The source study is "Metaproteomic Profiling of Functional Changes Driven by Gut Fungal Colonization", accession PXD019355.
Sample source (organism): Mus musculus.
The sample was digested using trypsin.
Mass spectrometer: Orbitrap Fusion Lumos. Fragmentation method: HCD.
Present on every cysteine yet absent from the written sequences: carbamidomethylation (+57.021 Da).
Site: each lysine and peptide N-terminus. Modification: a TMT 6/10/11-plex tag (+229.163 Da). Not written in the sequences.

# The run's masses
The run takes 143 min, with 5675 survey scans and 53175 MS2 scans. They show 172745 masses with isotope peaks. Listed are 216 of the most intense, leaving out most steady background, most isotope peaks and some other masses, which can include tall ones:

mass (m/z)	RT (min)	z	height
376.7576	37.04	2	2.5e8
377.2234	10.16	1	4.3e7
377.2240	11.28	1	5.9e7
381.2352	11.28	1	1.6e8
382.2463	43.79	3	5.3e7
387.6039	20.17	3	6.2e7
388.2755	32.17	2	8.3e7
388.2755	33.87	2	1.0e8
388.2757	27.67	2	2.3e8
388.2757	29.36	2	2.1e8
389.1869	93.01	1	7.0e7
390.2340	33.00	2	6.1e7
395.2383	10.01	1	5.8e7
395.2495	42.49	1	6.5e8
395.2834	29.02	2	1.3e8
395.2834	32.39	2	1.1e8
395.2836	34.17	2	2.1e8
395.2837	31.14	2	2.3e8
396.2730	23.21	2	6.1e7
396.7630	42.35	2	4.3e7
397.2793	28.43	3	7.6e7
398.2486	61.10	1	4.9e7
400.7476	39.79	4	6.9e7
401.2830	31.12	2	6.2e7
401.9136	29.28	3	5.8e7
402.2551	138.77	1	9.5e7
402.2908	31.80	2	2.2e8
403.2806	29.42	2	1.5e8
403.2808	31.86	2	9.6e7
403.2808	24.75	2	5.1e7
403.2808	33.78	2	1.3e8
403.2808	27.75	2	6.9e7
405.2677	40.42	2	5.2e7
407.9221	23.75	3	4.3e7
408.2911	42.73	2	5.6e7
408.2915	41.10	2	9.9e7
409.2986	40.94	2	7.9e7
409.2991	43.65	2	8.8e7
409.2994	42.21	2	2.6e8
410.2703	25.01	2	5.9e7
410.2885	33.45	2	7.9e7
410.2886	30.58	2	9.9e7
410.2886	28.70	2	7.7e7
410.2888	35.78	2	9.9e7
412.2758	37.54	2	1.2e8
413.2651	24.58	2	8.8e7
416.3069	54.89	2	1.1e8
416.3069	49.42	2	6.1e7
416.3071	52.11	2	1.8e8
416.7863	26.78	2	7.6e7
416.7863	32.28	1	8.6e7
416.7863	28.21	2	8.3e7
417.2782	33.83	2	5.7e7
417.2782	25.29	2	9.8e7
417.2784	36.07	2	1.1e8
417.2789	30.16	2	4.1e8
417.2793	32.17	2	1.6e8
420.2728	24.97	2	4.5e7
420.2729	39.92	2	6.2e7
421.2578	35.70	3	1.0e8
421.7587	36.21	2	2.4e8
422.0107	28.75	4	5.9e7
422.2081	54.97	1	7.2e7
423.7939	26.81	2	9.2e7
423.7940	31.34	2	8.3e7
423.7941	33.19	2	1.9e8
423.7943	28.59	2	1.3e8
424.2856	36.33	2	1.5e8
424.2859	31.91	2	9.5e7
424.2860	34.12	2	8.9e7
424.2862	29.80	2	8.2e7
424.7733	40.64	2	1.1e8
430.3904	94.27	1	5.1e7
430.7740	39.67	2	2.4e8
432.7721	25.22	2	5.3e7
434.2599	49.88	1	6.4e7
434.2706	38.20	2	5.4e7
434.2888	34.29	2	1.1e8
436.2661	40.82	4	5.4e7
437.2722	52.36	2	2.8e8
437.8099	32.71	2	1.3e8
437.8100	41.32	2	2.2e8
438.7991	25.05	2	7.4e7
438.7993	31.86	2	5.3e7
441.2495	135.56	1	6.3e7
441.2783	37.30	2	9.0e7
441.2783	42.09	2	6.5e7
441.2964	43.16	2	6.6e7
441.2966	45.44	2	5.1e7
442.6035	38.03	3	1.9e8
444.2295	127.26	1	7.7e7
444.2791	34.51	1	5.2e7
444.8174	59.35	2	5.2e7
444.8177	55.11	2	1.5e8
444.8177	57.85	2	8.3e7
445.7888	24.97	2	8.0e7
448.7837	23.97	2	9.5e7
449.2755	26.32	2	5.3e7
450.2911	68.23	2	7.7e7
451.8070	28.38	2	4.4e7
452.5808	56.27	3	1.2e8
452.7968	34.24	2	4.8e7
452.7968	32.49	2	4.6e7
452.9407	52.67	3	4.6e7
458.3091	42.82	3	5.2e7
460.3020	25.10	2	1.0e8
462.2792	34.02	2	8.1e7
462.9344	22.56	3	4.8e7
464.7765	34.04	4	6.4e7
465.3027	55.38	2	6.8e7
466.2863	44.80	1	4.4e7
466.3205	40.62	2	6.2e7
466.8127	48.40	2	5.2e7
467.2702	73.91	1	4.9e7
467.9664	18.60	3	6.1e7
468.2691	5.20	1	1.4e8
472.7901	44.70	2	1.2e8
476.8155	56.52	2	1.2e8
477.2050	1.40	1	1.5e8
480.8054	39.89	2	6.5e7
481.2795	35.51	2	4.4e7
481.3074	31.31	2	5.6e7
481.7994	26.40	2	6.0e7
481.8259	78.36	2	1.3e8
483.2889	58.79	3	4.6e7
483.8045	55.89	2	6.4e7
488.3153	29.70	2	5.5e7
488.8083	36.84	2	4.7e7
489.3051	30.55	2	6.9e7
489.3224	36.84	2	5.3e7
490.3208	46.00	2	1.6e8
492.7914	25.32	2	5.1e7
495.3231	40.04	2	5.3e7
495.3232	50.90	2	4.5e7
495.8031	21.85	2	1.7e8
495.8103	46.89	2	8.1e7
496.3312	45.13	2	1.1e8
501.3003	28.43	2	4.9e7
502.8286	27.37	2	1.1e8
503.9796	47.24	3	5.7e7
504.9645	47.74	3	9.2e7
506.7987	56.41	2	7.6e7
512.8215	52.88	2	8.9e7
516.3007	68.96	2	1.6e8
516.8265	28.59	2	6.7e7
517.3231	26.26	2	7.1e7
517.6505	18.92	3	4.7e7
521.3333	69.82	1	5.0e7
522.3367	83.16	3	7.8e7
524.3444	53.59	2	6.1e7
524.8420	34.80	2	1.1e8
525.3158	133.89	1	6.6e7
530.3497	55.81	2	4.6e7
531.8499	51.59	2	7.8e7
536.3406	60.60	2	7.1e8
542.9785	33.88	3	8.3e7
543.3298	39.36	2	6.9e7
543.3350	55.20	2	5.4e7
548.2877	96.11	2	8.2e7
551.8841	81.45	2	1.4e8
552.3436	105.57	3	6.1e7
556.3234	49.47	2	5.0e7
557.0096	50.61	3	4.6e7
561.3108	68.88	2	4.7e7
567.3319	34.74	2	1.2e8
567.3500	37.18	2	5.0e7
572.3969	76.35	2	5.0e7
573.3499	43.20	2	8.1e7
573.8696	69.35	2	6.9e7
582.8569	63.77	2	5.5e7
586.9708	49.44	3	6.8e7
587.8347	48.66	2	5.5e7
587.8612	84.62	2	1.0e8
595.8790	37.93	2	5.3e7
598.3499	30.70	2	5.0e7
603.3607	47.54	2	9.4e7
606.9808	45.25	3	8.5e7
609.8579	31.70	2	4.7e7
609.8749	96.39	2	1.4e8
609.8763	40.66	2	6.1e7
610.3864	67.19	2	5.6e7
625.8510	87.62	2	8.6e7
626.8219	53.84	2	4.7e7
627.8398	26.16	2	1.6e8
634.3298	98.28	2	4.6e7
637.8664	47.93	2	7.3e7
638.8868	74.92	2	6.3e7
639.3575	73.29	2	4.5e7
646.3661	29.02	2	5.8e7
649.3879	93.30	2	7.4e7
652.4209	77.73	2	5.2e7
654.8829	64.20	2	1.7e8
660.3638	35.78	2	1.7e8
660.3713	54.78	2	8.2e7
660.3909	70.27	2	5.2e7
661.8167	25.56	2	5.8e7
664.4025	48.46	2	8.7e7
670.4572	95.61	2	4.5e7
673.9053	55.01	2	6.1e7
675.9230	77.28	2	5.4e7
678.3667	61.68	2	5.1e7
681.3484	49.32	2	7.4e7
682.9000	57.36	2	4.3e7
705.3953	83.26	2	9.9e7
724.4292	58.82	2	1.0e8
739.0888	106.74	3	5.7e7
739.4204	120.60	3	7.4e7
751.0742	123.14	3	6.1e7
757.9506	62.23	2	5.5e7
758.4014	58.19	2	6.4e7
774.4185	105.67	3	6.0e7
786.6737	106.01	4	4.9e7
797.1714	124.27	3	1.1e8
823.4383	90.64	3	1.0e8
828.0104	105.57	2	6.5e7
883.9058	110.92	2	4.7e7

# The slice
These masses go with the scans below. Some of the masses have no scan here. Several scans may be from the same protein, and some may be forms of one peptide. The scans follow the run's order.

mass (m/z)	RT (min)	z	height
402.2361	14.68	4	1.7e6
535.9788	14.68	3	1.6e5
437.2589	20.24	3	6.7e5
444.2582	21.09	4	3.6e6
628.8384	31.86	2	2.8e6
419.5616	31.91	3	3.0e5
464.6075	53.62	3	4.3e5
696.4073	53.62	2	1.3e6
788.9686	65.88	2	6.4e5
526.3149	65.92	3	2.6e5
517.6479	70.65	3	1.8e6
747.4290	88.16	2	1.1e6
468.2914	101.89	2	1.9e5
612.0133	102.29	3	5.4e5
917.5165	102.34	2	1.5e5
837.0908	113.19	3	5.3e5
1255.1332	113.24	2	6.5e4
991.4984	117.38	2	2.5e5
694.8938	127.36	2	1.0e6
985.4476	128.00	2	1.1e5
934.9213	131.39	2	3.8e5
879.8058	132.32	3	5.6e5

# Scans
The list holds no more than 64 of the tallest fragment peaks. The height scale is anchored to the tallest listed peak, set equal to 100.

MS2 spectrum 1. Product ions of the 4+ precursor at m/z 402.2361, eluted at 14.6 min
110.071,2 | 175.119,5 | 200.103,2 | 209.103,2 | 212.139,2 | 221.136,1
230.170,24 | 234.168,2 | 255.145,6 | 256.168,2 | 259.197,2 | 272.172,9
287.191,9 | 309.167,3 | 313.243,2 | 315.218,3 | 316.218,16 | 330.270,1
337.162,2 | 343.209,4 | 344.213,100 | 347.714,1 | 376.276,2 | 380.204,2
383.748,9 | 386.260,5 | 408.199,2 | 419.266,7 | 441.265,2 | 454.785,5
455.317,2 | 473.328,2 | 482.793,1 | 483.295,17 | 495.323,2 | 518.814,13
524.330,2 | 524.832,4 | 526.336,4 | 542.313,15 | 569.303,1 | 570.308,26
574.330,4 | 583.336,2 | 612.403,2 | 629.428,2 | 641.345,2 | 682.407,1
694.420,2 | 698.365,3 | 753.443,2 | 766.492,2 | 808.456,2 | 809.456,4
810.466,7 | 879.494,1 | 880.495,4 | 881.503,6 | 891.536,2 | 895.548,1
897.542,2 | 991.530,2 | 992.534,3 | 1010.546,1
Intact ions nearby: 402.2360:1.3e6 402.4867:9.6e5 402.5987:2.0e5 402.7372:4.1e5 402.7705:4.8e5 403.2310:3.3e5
Best candidate: GGPEAGAAHKPR
Confidence in the match: very strong
Alternative assignments: none in contention
Protein: RIKEN cDNA 2200002D01 gene (2200002D01Rik, Q9D809)
Peak assignments:
- 344.213: b2+
- 570.308: b4+
- 230.170: intact tag
- 483.295: y7++
- 316.218: a2+
- 542.313: a4+
- 518.814: y8++
- 272.172: y2+
- 383.748: y4++
- 287.191: b1+
- 419.266: y5++
- 255.145: y2-NH3+
- 175.119: y1+
- 454.785: y6++
- 574.330: y9-H2O++
- 315.218: y3++
- 698.365: b6+
- 495.323: int. HK
- 455.317: int. KP
- 110.071: imm(H)
- 583.336: y9++
- 629.428: y3+
- 209.103: int. AH
- 612.403: y3-NH3+
- 337.162: int. GAAH
- 441.265: b3+
- 200.103: int. AGA
- 259.197: a1+
- 641.345: b5+
- 256.168: y4+++
- 766.492: y4+
- 891.536: y6-NH3+

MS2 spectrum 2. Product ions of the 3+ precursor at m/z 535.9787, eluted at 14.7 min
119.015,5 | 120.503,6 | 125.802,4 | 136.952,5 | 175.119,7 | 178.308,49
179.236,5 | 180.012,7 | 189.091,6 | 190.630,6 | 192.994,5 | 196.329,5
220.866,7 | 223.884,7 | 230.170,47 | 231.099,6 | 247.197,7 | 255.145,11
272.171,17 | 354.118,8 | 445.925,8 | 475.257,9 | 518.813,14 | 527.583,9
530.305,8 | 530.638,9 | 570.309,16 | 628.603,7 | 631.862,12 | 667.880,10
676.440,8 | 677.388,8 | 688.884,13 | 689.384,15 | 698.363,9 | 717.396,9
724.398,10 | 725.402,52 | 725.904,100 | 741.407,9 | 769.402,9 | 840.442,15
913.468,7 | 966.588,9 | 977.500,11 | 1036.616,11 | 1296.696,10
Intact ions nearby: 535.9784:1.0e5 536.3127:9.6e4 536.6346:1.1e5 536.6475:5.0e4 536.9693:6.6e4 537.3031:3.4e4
Same neutral mass as scan 1, in a different charge state and at about the same time. Recurring here: scan 1's b4+, b6+, y1+, y2+ and y8++.
Best candidate: GGPEAGAAHKPR
Confidence in the match: very strong
Alternative assignments: none in contention
Protein: RIKEN cDNA 2200002D01 gene (2200002D01Rik, Q9D809)
Peak assignments:
- 230.170: intact tag
- 272.171: y2+
- 570.309: b4+
- 840.442: b8+
- 518.813: y8++
- 631.862: y10++
- 977.500: b9+
- 1036.616: y8+
- 255.145: y2-NH3+
- 667.880: b10++
- 769.402: b7+
- 530.638: p-NH3+++ iso1
- 698.363: b6+
- 741.407: a7+
- 530.305: p-NH3+++
- 175.119: y1+

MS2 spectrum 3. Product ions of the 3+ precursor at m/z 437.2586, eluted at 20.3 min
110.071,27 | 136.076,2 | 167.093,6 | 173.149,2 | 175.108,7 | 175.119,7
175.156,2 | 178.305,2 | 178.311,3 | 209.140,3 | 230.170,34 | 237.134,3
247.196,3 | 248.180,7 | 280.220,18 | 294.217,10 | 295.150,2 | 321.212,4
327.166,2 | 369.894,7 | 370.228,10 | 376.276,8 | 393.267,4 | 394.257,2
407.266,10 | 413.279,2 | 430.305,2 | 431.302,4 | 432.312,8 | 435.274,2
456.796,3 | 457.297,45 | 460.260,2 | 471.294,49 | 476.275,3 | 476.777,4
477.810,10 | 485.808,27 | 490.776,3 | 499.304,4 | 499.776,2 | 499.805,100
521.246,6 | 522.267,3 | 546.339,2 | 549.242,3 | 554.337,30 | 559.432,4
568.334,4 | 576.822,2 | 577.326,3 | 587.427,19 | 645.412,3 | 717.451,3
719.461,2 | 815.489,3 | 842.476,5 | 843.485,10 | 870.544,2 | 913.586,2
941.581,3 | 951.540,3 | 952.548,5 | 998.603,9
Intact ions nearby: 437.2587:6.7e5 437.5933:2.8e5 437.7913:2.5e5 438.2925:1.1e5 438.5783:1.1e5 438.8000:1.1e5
Best candidate: KPEGAGHVG
Confidence in the match: strong
Alternative assignments: none in contention
Protein: RIKEN cDNA 2200002D01 gene (2200002D01Rik, Q9D809)
Peak assignments:
- 499.805: b6++
- 471.294: b5++
- 230.170: intact tag
- 110.071: imm(H)
- 587.427: b1+
- 407.266: b3++
- 294.217: b1++
- 998.603: b6+
- 175.108: y2+
- 559.432: a1+
- 568.334: b7++
- 941.581: b5+
- 237.134: int. HV
- 549.242: int. PEGAGH
- 209.140: int. HV-CO
- 913.586: a5+
- 870.544: b4+

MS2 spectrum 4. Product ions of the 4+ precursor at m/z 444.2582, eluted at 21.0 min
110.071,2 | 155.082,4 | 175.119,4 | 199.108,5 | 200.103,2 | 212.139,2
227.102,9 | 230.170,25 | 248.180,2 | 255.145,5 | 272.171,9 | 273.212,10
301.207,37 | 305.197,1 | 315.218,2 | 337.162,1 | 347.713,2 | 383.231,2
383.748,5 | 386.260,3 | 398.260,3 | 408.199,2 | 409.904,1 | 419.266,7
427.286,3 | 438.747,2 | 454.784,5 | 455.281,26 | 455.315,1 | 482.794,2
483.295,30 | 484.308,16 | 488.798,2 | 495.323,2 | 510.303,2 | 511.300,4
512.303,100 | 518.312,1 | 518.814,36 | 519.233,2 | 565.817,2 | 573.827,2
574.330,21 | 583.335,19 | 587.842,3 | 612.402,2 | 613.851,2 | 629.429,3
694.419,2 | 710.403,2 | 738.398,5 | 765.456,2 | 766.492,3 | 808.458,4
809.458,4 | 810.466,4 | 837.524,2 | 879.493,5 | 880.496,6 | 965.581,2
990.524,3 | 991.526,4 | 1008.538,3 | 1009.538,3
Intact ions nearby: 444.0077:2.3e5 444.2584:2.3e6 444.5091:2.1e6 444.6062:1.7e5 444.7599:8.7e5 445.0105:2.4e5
Against scan 1, the neutral mass is about 168.09 Da heavier. Recurring here: that scan's y3++, y4+, y4++, y5++, y6++, y7++, y8++ and y9++. Shifted by that mass: scan 1's b1+ to 455.281 (b3+ here), b2+ to 512.303 (b4+ here), b4+ to 738.398 (b6+ here).
Best candidate: APGGPEAGAAHKPR
Confidence in the match: very strong
Alternative assignments: none in contention
Protein: RIKEN cDNA 2200002D01 gene (2200002D01Rik, Q9D809)
Peak assignments:
- 512.303: b4+
- 301.207: b1+
- 518.814: y8++
- 483.295: y7++
- 455.281: b3+
- 230.170: intact tag
- 574.330: y9-H2O++
- 583.335: y9++
- 484.308: a4+
- 273.212: a1+
- 227.102: int. PE
- 272.171: y2+
- 419.266: y5++
- 199.108: int. PE-CO
- 738.398: b6+
- 454.784: y6++
- 383.748: y4++
- 255.145: y2-NH3+
- 175.119: y1+
- 155.082: int. PG
- 990.524: b10-H2O+
- 427.286: a3+
- 1009.538: b10+ iso1
- 629.429: y3+
- 766.492: y4+
- 1008.538: b10+
- 398.260: b2+
- 612.402: y3-NH3+
- 495.323: int. HK
- 200.103: int. AGA
- 710.403: a6+
- 315.218: y3++
- 510.303: y8-NH3++
- 837.524: y5+
- 110.071: imm(H)
- 965.581: y7+
- 455.315: int. KP
- 337.162: int. GAAH

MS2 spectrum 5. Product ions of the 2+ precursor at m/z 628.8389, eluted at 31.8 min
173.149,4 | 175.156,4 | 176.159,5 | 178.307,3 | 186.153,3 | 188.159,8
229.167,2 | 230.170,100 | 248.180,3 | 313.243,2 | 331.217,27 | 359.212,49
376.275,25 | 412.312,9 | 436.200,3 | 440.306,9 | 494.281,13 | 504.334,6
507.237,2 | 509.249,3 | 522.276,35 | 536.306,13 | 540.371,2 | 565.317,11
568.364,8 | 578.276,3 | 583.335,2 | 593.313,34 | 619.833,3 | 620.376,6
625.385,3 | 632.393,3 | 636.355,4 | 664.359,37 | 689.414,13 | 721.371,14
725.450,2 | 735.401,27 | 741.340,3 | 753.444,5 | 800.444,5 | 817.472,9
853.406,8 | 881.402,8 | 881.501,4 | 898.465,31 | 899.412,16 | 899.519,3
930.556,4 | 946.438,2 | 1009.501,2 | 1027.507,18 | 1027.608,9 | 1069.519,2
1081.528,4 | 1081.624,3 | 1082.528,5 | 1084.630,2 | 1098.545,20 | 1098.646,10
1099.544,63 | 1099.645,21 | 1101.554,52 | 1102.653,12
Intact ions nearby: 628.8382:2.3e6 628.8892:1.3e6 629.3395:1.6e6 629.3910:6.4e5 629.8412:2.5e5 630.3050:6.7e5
Best candidate: EYAAGCK
Confidence in the match: very strong
Alternative assignments: none in contention
Protein: RIKEN cDNA 2200002D01 gene (2200002D01Rik, Q9D809)
Peak assignments:
- 230.170: intact tag
- 359.212: b1+
- 522.276: b2+
- 593.313: b3+
- 898.465: y6+
- 331.217: a1+
- 735.401: y5+
- 376.275: y1+
- 721.371: b5+
- 494.281: a2+
- 536.306: y2+
- 565.317: a3+
- 881.402: b6+
- 853.406: a6+
- 619.833: p-H2O++

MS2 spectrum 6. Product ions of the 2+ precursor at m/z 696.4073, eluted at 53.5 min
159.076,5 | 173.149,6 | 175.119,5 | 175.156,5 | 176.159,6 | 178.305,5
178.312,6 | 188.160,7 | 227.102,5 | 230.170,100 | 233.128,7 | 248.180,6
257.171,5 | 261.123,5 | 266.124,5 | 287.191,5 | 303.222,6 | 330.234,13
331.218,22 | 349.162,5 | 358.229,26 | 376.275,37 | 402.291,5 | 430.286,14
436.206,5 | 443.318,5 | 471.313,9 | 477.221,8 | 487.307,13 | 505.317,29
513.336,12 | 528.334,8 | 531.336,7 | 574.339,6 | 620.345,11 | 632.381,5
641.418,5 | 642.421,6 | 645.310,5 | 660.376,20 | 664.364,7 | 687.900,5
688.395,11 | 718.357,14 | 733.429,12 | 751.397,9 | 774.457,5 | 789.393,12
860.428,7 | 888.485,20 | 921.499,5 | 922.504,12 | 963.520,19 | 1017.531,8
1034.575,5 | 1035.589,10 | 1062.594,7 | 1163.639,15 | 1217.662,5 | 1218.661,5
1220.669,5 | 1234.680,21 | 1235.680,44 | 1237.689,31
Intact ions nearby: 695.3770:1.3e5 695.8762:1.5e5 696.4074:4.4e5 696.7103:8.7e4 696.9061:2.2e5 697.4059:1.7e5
Best candidate: QLGLSCQK
Confidence in the match: very strong
Alternative assignments: none in contention
Protein: Aminoacylase-1 (Acy1, Q99JW2)
Peak assignments:
- 230.170: intact tag
- 376.275: y1+
- 358.229: b1+
- 888.485: b6+
- 330.234: a1+
- 487.307: y2-NH3+
- 471.313: b2+
- 751.397: y4+
- 528.334: b3+
- 664.364: y3+
- 687.900: p-NH3++
- 443.318: a2+
- 641.418: b4+
- 921.499: y6+

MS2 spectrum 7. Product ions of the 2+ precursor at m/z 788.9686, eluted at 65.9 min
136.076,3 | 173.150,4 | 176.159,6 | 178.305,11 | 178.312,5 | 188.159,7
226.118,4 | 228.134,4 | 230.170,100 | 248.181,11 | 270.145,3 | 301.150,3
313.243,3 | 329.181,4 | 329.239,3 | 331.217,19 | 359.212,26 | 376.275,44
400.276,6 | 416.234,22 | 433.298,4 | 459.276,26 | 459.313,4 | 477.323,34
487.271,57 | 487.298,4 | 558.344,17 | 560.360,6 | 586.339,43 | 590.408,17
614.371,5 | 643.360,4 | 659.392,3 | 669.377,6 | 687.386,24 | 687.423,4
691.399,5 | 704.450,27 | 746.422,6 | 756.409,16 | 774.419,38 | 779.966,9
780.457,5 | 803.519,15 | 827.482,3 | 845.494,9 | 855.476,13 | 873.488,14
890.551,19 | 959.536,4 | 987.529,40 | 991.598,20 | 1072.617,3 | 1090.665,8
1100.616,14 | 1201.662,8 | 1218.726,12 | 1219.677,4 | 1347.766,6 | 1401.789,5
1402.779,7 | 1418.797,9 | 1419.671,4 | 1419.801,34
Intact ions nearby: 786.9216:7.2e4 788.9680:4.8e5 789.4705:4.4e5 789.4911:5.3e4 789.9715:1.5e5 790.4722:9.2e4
Best candidate: EGAVTSVNLTK
Confidence in the match: very strong
Alternative assignments: none in contention
Protein: Aminoacylase-1 (Acy1, Q99JW2)
Peak assignments:
- 230.170: intact tag
- 487.271: b3+
- 376.275: y1+
- 586.339: b4+
- 987.529: b8+
- 774.419: b6+
- 477.323: y2+
- 704.450: y4+
- 459.276: a3+
- 359.212: b1+
- 687.386: b5+
- 416.234: b2+
- 991.598: y7+
- 331.217: a1+
- 890.551: y6+
- 558.344: a4+
- 590.408: y3+
- 756.409: b6-H2O+
- 803.519: y5+
- 873.488: b7+
- 1100.616: b9+
- 855.476: b7-H2O+
- 1218.726: y10+
- 845.494: a7+
- 779.966: p-H2O++
- 1201.662: b10+
- 1090.665: y8+
- 669.377: b5-H2O+
- 746.422: a6+
- 780.457: p-NH3++
- 329.181: int. NLT
- 959.536: a8+
- 228.134: int. NL
- 687.423: y4-NH3+
- 459.313: y2-H2O+
- 487.298: y7-H2O++
- 1072.617: a9+
- 301.150: int. SVN
- 659.392: a5+

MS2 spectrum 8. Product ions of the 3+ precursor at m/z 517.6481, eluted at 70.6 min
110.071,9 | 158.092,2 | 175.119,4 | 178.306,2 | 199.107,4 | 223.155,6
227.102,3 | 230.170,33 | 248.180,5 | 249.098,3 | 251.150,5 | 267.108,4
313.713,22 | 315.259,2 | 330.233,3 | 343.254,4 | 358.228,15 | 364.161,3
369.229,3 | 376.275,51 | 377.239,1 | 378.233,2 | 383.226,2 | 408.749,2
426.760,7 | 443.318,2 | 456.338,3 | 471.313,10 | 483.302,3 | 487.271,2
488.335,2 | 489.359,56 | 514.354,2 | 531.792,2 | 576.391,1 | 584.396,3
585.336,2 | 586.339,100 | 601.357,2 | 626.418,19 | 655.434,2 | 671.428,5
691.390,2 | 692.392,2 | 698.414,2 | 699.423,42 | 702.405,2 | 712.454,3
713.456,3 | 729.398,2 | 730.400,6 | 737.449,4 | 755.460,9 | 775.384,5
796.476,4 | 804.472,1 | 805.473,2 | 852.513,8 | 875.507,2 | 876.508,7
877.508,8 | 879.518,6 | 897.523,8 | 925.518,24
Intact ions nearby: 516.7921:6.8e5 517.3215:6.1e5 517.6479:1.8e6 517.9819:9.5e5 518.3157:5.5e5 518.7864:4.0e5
Best candidate: QLDLPEHLK
Confidence in the match: very strong
Alternative assignments: none in contention
Protein: Riboflavin kinase (Rfk, Q8CFV9)
Peak assignments:
- 586.339: b3+
- 489.359: y2+
- 376.275: y1+
- 699.423: b4+
- 230.170: intact tag
- 925.518: b6+
- 313.713: y3++
- 626.418: y3+
- 358.228: b1+
- 471.313: b2+
- 110.071: imm(H)
- 755.460: y4+
- 897.523: a6+
- 852.513: y5+
- 426.760: y5++
- 223.155: int. HL-CO
- 251.150: int. HL
- 671.428: a4+
- 737.449: y4-H2O+
- 796.476: b5+
- 199.107: int. PE-CO
- 267.108: int. EH
- 330.233: a1+
- 364.161: int. PEH
- 227.102: int. PE
- 249.098: int. EH-H2O
- 483.302: y6++
- 369.229: y4-H2O++
- 531.792: b7++
- 378.233: y4++
- 443.318: a2+
Probable second peptide in the scan: LLQAGFR (2+), giving y1+ 175.119, b2+ 456.338, b3+ 584.396, b4+ 655.434, y6+ 691.390, b5+ 712.454

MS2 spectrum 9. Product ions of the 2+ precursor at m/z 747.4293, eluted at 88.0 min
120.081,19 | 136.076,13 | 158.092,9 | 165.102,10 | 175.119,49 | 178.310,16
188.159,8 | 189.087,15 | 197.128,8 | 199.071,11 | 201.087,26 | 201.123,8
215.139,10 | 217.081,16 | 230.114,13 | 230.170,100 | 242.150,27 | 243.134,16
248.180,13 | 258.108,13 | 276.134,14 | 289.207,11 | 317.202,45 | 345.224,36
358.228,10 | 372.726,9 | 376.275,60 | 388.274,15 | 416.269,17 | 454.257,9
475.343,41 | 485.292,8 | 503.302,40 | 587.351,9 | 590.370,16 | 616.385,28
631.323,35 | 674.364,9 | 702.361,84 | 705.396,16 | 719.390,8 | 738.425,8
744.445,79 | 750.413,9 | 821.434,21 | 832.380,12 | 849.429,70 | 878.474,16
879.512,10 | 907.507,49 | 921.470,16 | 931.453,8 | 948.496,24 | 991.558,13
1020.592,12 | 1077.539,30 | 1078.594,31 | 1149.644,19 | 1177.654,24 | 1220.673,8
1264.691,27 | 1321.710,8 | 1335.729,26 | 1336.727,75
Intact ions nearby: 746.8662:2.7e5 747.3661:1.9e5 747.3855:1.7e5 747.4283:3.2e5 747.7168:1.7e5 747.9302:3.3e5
Best candidate: SVSIQYLEAVR
Confidence in the match: very strong
Alternative assignments: none in contention
Protein: Aminoacylase-1 (Acy1, Q99JW2)
Peak assignments:
- 230.170: intact tag
- 744.445: b5+
- 175.119: y1+
- 907.507: b6+
- 317.202: b1+
- 503.302: b3+
- 345.224: y3+
- 1078.594: y9+
- 616.385: b4+
- 1177.654: y10+
- 1149.644: b8+
- 416.269: b2+
- 878.474: y7+
- 388.274: a2+
- 136.076: imm(Y)
- 991.558: y8+
- 1020.592: b7+
- 289.207: a1+
- 879.512: a6+
- 158.092: y1-NH3+
- 750.413: y6+
- 587.351: y5+
- 738.425: p-H2O++
- 485.292: b3-H2O+
- 1220.673: b9+
Probable second peptide in the scan: QSGEAFVELESEDDVK (3+), giving y1+ 376.275, y2+ 475.343, y3+ 590.370, b4+ 631.323, b5+ 702.361, y4+ 705.396, b6+ 849.429, y6+ 921.470, b7+ 948.496, b8+ 1077.539

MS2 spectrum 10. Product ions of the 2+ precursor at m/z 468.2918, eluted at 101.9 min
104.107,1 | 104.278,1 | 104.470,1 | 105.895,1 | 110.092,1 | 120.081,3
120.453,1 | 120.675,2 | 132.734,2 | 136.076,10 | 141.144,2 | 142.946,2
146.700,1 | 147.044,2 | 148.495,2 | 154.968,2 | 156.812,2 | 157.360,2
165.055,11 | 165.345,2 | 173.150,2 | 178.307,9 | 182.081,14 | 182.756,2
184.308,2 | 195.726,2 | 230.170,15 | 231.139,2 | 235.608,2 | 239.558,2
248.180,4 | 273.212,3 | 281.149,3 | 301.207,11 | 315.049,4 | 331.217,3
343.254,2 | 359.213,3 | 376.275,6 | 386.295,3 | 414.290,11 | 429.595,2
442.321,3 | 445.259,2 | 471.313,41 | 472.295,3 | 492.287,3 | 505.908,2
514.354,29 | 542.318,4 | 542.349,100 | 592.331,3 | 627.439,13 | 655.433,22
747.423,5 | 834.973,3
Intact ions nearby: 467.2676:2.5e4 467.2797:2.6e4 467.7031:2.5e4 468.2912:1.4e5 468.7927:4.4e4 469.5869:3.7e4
Best candidate: ALGAIVY
Confidence in the match: very strong
Alternative assignments: none in contention
Protein: S-adenosylhomocysteine hydrolase-like protein 1 (Ahcyl1, Q80SW1)
Peak assignments:
- 542.349: b4+
- 471.313: b3+
- 514.354: a4+
- 655.433: b5+
- 230.170: intact tag
- 182.081: y1+
- 627.439: a5+
- 301.207: b1+
- 414.290: b2+
- 136.076: imm(Y)
- 273.212: a1+
- 386.295: a2+
- 281.149: y2+

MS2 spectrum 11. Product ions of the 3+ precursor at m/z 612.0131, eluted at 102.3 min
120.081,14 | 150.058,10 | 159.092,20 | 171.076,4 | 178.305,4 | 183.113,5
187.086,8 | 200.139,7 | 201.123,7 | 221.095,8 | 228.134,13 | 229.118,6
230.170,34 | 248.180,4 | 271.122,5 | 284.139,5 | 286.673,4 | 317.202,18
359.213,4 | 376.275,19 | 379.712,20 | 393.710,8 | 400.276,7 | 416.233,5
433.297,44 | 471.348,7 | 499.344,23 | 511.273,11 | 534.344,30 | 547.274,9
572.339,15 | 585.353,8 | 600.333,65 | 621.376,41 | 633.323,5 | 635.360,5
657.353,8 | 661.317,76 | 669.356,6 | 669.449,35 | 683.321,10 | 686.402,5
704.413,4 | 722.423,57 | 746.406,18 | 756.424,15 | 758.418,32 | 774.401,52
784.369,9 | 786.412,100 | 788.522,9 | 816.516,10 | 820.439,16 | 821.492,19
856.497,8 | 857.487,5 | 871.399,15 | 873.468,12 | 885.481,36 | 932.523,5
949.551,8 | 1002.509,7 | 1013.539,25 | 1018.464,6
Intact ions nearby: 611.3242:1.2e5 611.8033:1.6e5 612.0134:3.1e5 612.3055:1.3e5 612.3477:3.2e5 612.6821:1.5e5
Best candidate: SPWWVQVTSTGK
Confidence in the match: very strong
Alternative assignments: none in contention
Protein: a variant or close relative of Aminoacylase-1 (Acy1, Q99JW2)
Peak assignments:
- 786.412: b4+
- 600.333: b3+
- 722.423: y5+
- 433.297: y2+
- 621.376: y4+
- 885.481: b5+
- 230.170: intact tag
- 758.418: a4+
- 534.344: y3+
- 1013.539: b6+
- 159.092: imm(W)
- 376.275: y1+
- 821.492: y6+
- 317.202: b1+
- 572.339: a3+
- 228.134: int. VQ
- 949.551: y7+
- 200.139: int. VQ-CO
- 201.123: int. VT
- 857.487: a5+
- 932.523: y7-NH3+
- 183.113: int. VT-H2O
- 284.139: int. PW
- 704.413: y5-H2O+

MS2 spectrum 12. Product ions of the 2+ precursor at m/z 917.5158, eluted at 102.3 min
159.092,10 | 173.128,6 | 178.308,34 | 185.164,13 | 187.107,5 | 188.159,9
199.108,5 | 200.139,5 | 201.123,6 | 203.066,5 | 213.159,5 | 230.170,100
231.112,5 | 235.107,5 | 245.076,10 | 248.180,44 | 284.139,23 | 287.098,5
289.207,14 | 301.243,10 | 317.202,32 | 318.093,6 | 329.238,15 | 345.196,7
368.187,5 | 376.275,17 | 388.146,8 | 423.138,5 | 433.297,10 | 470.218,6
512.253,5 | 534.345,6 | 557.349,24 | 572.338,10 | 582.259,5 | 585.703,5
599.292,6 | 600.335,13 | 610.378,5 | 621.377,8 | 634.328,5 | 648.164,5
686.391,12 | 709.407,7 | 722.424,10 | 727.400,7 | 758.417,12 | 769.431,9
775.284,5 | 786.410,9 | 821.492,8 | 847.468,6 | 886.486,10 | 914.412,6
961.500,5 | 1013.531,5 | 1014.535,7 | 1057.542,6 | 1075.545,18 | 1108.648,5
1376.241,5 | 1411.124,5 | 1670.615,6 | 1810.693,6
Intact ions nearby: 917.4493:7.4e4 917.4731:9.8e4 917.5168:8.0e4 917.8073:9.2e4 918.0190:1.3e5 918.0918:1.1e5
The same neutral mass as scan 11, in a different charge state and at about the same time. Recurring here: that scan's b4+, b6+, y1+, y2+, y3+, y4+, y5+ and y6+.
Best candidate: SPWWVQVTSTGK
Confidence in the match: very strong
Alternative assignments: none in contention
Protein: a variant or close relative of Aminoacylase-1 (Acy1, Q99JW2)
Peak assignments:
- 230.170: intact tag
- 317.202: b1+
- 376.275: y1+
- 289.207: a1+
- 600.335: b3+
- 758.417: a4+
- 572.338: a3+
- 722.424: y5+
- 159.092: imm(W)
- 433.297: y2+
- 786.410: b4+
- 621.377: y4+
- 821.492: y6+
- 470.218: int. PWW
- 534.345: y3+
- 1013.531: b6+

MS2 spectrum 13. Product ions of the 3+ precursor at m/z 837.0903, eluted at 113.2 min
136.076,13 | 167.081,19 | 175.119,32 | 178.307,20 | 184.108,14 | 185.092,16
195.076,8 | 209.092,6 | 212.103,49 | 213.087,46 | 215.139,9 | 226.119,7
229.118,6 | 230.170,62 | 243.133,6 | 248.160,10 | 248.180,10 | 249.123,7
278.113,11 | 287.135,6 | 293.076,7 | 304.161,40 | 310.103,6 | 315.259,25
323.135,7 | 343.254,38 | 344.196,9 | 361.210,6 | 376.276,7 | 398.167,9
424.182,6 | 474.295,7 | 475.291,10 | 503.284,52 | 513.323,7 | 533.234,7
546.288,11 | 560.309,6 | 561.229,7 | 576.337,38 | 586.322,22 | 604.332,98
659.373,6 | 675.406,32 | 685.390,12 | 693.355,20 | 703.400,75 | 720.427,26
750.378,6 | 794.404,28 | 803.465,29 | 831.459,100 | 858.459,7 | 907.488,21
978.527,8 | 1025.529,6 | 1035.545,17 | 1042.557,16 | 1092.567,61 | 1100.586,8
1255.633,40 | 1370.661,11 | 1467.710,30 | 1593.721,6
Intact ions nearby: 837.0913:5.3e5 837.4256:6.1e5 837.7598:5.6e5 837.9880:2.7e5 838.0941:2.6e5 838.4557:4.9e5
Best candidate: ICTVQPNPDYGGAITFLEER
Confidence in the match: very strong
Alternative assignments: none in contention
Protein: Aminoacylase-1 (Acy1, Q99JW2)
Peak assignments:
- 831.459: b5+
- 604.332: b3+
- 703.400: b4+
- 230.170: intact tag
- 1092.567: y10+
- 503.284: b2+
- 212.103: int. PN
- 213.087: int. PD
- 1255.633: y11+
- 304.161: y2+
- 343.254: b1+
- 576.337: a3+
- 175.119: y1+
- 675.406: a4+
- 1467.710: y13+
- 803.465: a5+
- 794.404: y6+
- 315.259: a1+
- 586.322: b3-H2O+
- 907.488: y7+
- 693.355: y5+
- 1035.545: y9+
- 185.092: int. PD-CO
- 1042.557: b7+
- 184.108: int. PN-CO
- 136.076: imm(Y)
- 685.390: b4-H2O+
- 546.288: y4+
- 1370.661: y12+
- 278.113: int. YGG
- 475.291: a2+
- 215.139: int. IT
- 978.527: y8+
- 226.119: int. QP
- 249.123: int. TF
- 561.229: int. PDYGGA
- 243.133: int. LE
- 287.135: y2-NH3+
- 424.182: int. PNPD
- 1025.529: b7-NH3+

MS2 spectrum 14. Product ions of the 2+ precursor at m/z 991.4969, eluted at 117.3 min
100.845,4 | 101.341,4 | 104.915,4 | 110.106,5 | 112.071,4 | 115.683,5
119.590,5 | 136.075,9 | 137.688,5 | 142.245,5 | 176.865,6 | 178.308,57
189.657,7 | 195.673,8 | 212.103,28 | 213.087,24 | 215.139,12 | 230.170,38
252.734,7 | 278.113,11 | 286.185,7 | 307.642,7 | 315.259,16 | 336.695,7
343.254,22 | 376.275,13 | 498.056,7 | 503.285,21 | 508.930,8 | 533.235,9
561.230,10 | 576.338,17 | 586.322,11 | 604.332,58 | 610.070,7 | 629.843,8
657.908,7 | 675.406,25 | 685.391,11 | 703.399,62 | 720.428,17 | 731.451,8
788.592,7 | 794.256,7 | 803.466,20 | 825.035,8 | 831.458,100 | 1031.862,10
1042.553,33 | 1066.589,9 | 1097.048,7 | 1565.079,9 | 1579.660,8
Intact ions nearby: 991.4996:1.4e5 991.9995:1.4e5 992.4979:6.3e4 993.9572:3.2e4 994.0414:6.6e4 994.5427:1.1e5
Against scan 13, this peptide measures about 527.27 Da lighter. The peaks in common include scan 13's b1+, b2+, b3+, b4+, b5+ and b7+.
Best candidate: ICTVQPNPDYGGAITF
Confidence in the match: moderate
Alternative assignments: none in contention
Protein: Aminoacylase-1 (Acy1, Q99JW2), if the peptide is right
Peak assignments:
- 831.458: b5+
- 703.399: b4+
- 604.332: b3+
- 230.170: intact tag
- 1042.553: b7+
- 212.103: int. PN
- 675.406: a4+
- 213.087: int. PD
- 343.254: b1+
- 503.285: b2+
- 803.466: a5+
- 576.338: a3+
- 315.259: a1+
- 215.139: int. IT
- 685.391: b4-H2O+
- 278.113: int. YGG
- 586.322: b3-H2O+
- 561.230: int. PDYGGA
- 136.075: imm(Y)

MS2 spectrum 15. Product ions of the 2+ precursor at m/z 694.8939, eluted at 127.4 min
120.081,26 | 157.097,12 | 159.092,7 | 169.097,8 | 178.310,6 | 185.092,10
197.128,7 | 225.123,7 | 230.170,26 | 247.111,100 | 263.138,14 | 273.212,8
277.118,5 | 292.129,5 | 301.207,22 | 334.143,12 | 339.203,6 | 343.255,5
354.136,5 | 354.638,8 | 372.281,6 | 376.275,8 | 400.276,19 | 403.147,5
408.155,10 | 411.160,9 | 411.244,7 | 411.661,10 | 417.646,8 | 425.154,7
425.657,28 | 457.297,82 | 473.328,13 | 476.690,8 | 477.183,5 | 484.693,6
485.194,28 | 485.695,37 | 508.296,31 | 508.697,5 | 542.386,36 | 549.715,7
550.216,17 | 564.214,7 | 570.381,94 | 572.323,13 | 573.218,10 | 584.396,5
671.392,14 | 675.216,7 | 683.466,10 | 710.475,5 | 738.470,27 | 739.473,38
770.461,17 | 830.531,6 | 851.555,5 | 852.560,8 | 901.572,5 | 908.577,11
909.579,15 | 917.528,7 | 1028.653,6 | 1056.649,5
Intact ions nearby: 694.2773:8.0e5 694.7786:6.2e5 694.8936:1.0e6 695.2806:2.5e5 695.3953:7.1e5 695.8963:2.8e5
Best candidate: AVGIPALGFSPM
Confidence in the match: very strong
Alternative assignments: none in contention
Protein: Aminoacylase-1 (Acy1, Q99JW2)
Peak assignments:
- 247.111: y2+
- 570.381: b4+
- 457.297: b3+
- 542.386: a4+
- 738.470: b6+
- 230.170: intact tag
- 120.081: imm(F)
- 301.207: b1+
- 400.276: b2+
- 157.097: int. VG
- 334.143: y3+
- 908.577: b8+
- 185.092: int. SP
- 273.212: a1+
- 169.097: int. PA
- 372.281: a2+
- 339.203: int. GIPA
- 851.555: b7+
- 710.475: a6+
- 292.129: int. GFS

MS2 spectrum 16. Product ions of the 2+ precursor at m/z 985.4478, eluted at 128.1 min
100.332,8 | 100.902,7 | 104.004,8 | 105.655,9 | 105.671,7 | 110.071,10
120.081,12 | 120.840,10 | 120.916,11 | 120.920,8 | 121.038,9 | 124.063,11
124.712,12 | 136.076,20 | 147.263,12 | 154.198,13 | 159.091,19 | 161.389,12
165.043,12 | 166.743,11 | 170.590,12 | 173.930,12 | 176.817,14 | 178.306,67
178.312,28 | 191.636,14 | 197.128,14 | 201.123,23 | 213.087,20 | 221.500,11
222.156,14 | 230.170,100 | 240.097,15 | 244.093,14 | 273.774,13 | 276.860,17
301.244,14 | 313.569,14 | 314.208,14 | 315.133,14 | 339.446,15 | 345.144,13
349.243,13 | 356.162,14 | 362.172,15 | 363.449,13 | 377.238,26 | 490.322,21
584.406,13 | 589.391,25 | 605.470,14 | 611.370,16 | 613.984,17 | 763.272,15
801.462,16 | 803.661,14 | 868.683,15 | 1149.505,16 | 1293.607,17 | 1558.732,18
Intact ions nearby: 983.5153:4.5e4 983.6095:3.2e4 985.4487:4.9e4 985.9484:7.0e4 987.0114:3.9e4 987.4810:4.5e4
Best candidate: FLVPDMMDDICQEQ
Confidence in the match: weak
Alternative assignments: none in contention
Protein: KH domain-containing, RNA-binding, signal transduction-associated protein 1 (Khdrbs1, Q60749), if the peptide is right
Peak assignments:
- 230.170: intact tag
- 377.238: b1+
- 589.391: b3+
- 490.322: b2+
- 1293.607: b9+
- 801.462: b5+
- 349.243: a1+
- 120.081: imm(F)

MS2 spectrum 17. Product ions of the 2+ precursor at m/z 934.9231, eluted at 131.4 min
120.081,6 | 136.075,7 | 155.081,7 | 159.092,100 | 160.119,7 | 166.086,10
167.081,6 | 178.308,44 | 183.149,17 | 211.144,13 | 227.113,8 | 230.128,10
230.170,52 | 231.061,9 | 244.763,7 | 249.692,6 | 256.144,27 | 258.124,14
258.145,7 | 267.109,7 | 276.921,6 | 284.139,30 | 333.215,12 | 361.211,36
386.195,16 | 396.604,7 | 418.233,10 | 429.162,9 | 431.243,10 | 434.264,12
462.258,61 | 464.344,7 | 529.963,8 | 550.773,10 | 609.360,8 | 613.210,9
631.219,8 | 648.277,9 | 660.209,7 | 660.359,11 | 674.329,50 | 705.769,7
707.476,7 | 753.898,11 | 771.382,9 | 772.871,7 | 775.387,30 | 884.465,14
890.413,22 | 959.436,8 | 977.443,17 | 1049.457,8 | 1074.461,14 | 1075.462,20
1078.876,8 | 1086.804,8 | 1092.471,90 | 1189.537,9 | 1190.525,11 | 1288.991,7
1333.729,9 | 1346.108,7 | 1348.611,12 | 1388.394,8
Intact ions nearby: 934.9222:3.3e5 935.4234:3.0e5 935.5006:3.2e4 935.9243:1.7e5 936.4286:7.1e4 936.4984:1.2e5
Best candidate: MTPTDDSDPWWAAF
Confidence in the match: very strong
Alternative assignments: none in contention
Protein: Aminoacylase-1 (Acy1, Q99JW2)
Peak assignments:
- 159.092: imm(W)
- 1092.471: b8+
- 462.258: b2+
- 230.170: intact tag
- 361.211: b1+
- 284.139: int. PW
- 775.387: b5+
- 256.144: int. PW-CO
- 890.413: b6+
- 977.443: b7+
- 1074.461: b8-H2O+
- 258.124: int. WA
- 333.215: a1+
- 434.264: a2+
- 660.359: b4+
- 230.128: int. WA-CO
- 166.086: y1+
- 429.162: int. PTDD
- 231.061: int. DD
- 959.436: b7-H2O+
- 631.219: int. PTDDSD
- 120.081: imm(F)

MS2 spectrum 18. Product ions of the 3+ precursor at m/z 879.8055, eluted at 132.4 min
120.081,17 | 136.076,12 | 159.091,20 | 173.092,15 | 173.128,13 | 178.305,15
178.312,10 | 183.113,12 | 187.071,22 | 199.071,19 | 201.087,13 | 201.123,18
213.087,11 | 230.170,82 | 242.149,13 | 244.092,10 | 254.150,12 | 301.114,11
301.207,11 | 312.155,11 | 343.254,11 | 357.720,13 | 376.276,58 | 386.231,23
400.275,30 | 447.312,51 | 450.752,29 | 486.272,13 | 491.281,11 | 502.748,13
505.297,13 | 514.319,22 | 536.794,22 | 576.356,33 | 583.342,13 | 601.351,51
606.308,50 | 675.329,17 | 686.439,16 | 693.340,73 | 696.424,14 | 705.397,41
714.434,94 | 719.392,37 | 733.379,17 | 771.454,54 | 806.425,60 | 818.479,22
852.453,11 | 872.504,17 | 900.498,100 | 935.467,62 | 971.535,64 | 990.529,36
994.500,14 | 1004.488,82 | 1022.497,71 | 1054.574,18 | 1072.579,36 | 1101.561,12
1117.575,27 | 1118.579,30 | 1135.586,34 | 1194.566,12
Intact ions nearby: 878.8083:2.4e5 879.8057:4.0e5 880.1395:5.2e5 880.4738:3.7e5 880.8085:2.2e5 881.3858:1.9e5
Best candidate: NFDSLESLISAIQGDIEEAK
Confidence in the match: very strong
Alternative assignments: none in contention
Protein: Riboflavin kinase (Rfk, Q8CFV9)
Peak assignments:
- 1004.488: b7-H2O+
- 230.170: intact tag
- 693.340: b4+
- 1022.497: b7+
- 935.467: b6+
- 806.425: b5+
- 376.276: y1+
- 447.312: y2+
- 606.308: b3+
- 705.397: y4+
- 990.529: y7+
- 1135.586: b8+
- 576.356: y3+
- 1118.579: y8+
- 1117.575: b8-H2O+
- 818.479: y5+
- 201.123: int. SL
- 120.081: imm(F)
- 675.329: b4-H2O+
- 173.092: int. EA-CO
- 994.500: a7+
- 201.087: int. EA
- 173.128: int. SL-CO
- 242.149: int. IQ
- 183.113: int. SL-H2O
- 1101.561: y8-NH3+
- 491.281: b2+
- 301.114: int. QGD

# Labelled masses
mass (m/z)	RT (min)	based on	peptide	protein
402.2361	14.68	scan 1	GGPEAGAAHKPR	RIKEN cDNA 2200002D01 gene (Q9D809)
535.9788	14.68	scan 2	GGPEAGAAHKPR	RIKEN cDNA 2200002D01 gene (Q9D809)
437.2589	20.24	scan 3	KPEGAGHVG	RIKEN cDNA 2200002D01 gene (Q9D809)
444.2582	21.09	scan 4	APGGPEAGAAHKPR	RIKEN cDNA 2200002D01 gene (Q9D809)
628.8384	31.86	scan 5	EYAAGCK	RIKEN cDNA 2200002D01 gene (Q9D809)
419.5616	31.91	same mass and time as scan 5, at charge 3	EYAAGCK	RIKEN cDNA 2200002D01 gene (Q9D809)
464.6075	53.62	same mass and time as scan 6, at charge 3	QLGLSCQK	Acy1
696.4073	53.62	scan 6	QLGLSCQK	Acy1
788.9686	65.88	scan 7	EGAVTSVNLTK	Acy1
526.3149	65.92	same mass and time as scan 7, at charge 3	EGAVTSVNLTK	Acy1
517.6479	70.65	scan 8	QLDLPEHLK	Rfk
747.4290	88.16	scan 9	SVSIQYLEAVR	Acy1
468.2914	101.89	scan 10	ALGAIVY	Ahcyl1
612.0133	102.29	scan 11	SPWWVQVTSTGK	a variant or close relative of Acy1
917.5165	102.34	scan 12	SPWWVQVTSTGK	a variant or close relative of Acy1
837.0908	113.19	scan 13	ICTVQPNPDYGGAITFLEER	Acy1
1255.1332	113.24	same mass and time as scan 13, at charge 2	ICTVQPNPDYGGAITFLEER	Acy1
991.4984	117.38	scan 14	ICTVQPNPDYGGAITF (uncertain)	Acy1, if the peptide is right
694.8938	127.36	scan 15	AVGIPALGFSPM	Acy1
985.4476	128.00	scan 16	FLVPDMMDDICQEQ (uncertain)	Khdrbs1, if the peptide is right
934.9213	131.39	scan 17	MTPTDDSDPWWAAF	Acy1
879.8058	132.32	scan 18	NFDSLESLISAIQGDIEEAK	Rfk

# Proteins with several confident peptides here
- Scans 1, 2, 3, 4 and 5: 4 peptides of RIKEN cDNA 2200002D01 gene (2200002D01Rik, Q9D809). These scans cover residues 15-23, 32-45 and 69-75 of its 114 residues.
- Scans 6, 7, 9, 11, 12, 13, 15 and 17: 7 peptides of Aminoacylase-1 (Acy1, Q99JW2) or of its close relatives. Scan 14 may belong here too.
- Scans 8 and 18: 2 peptides of Riboflavin kinase (Rfk, Q8CFV9). These scans cover residues 108-127 and 129-137 of its 155 residues.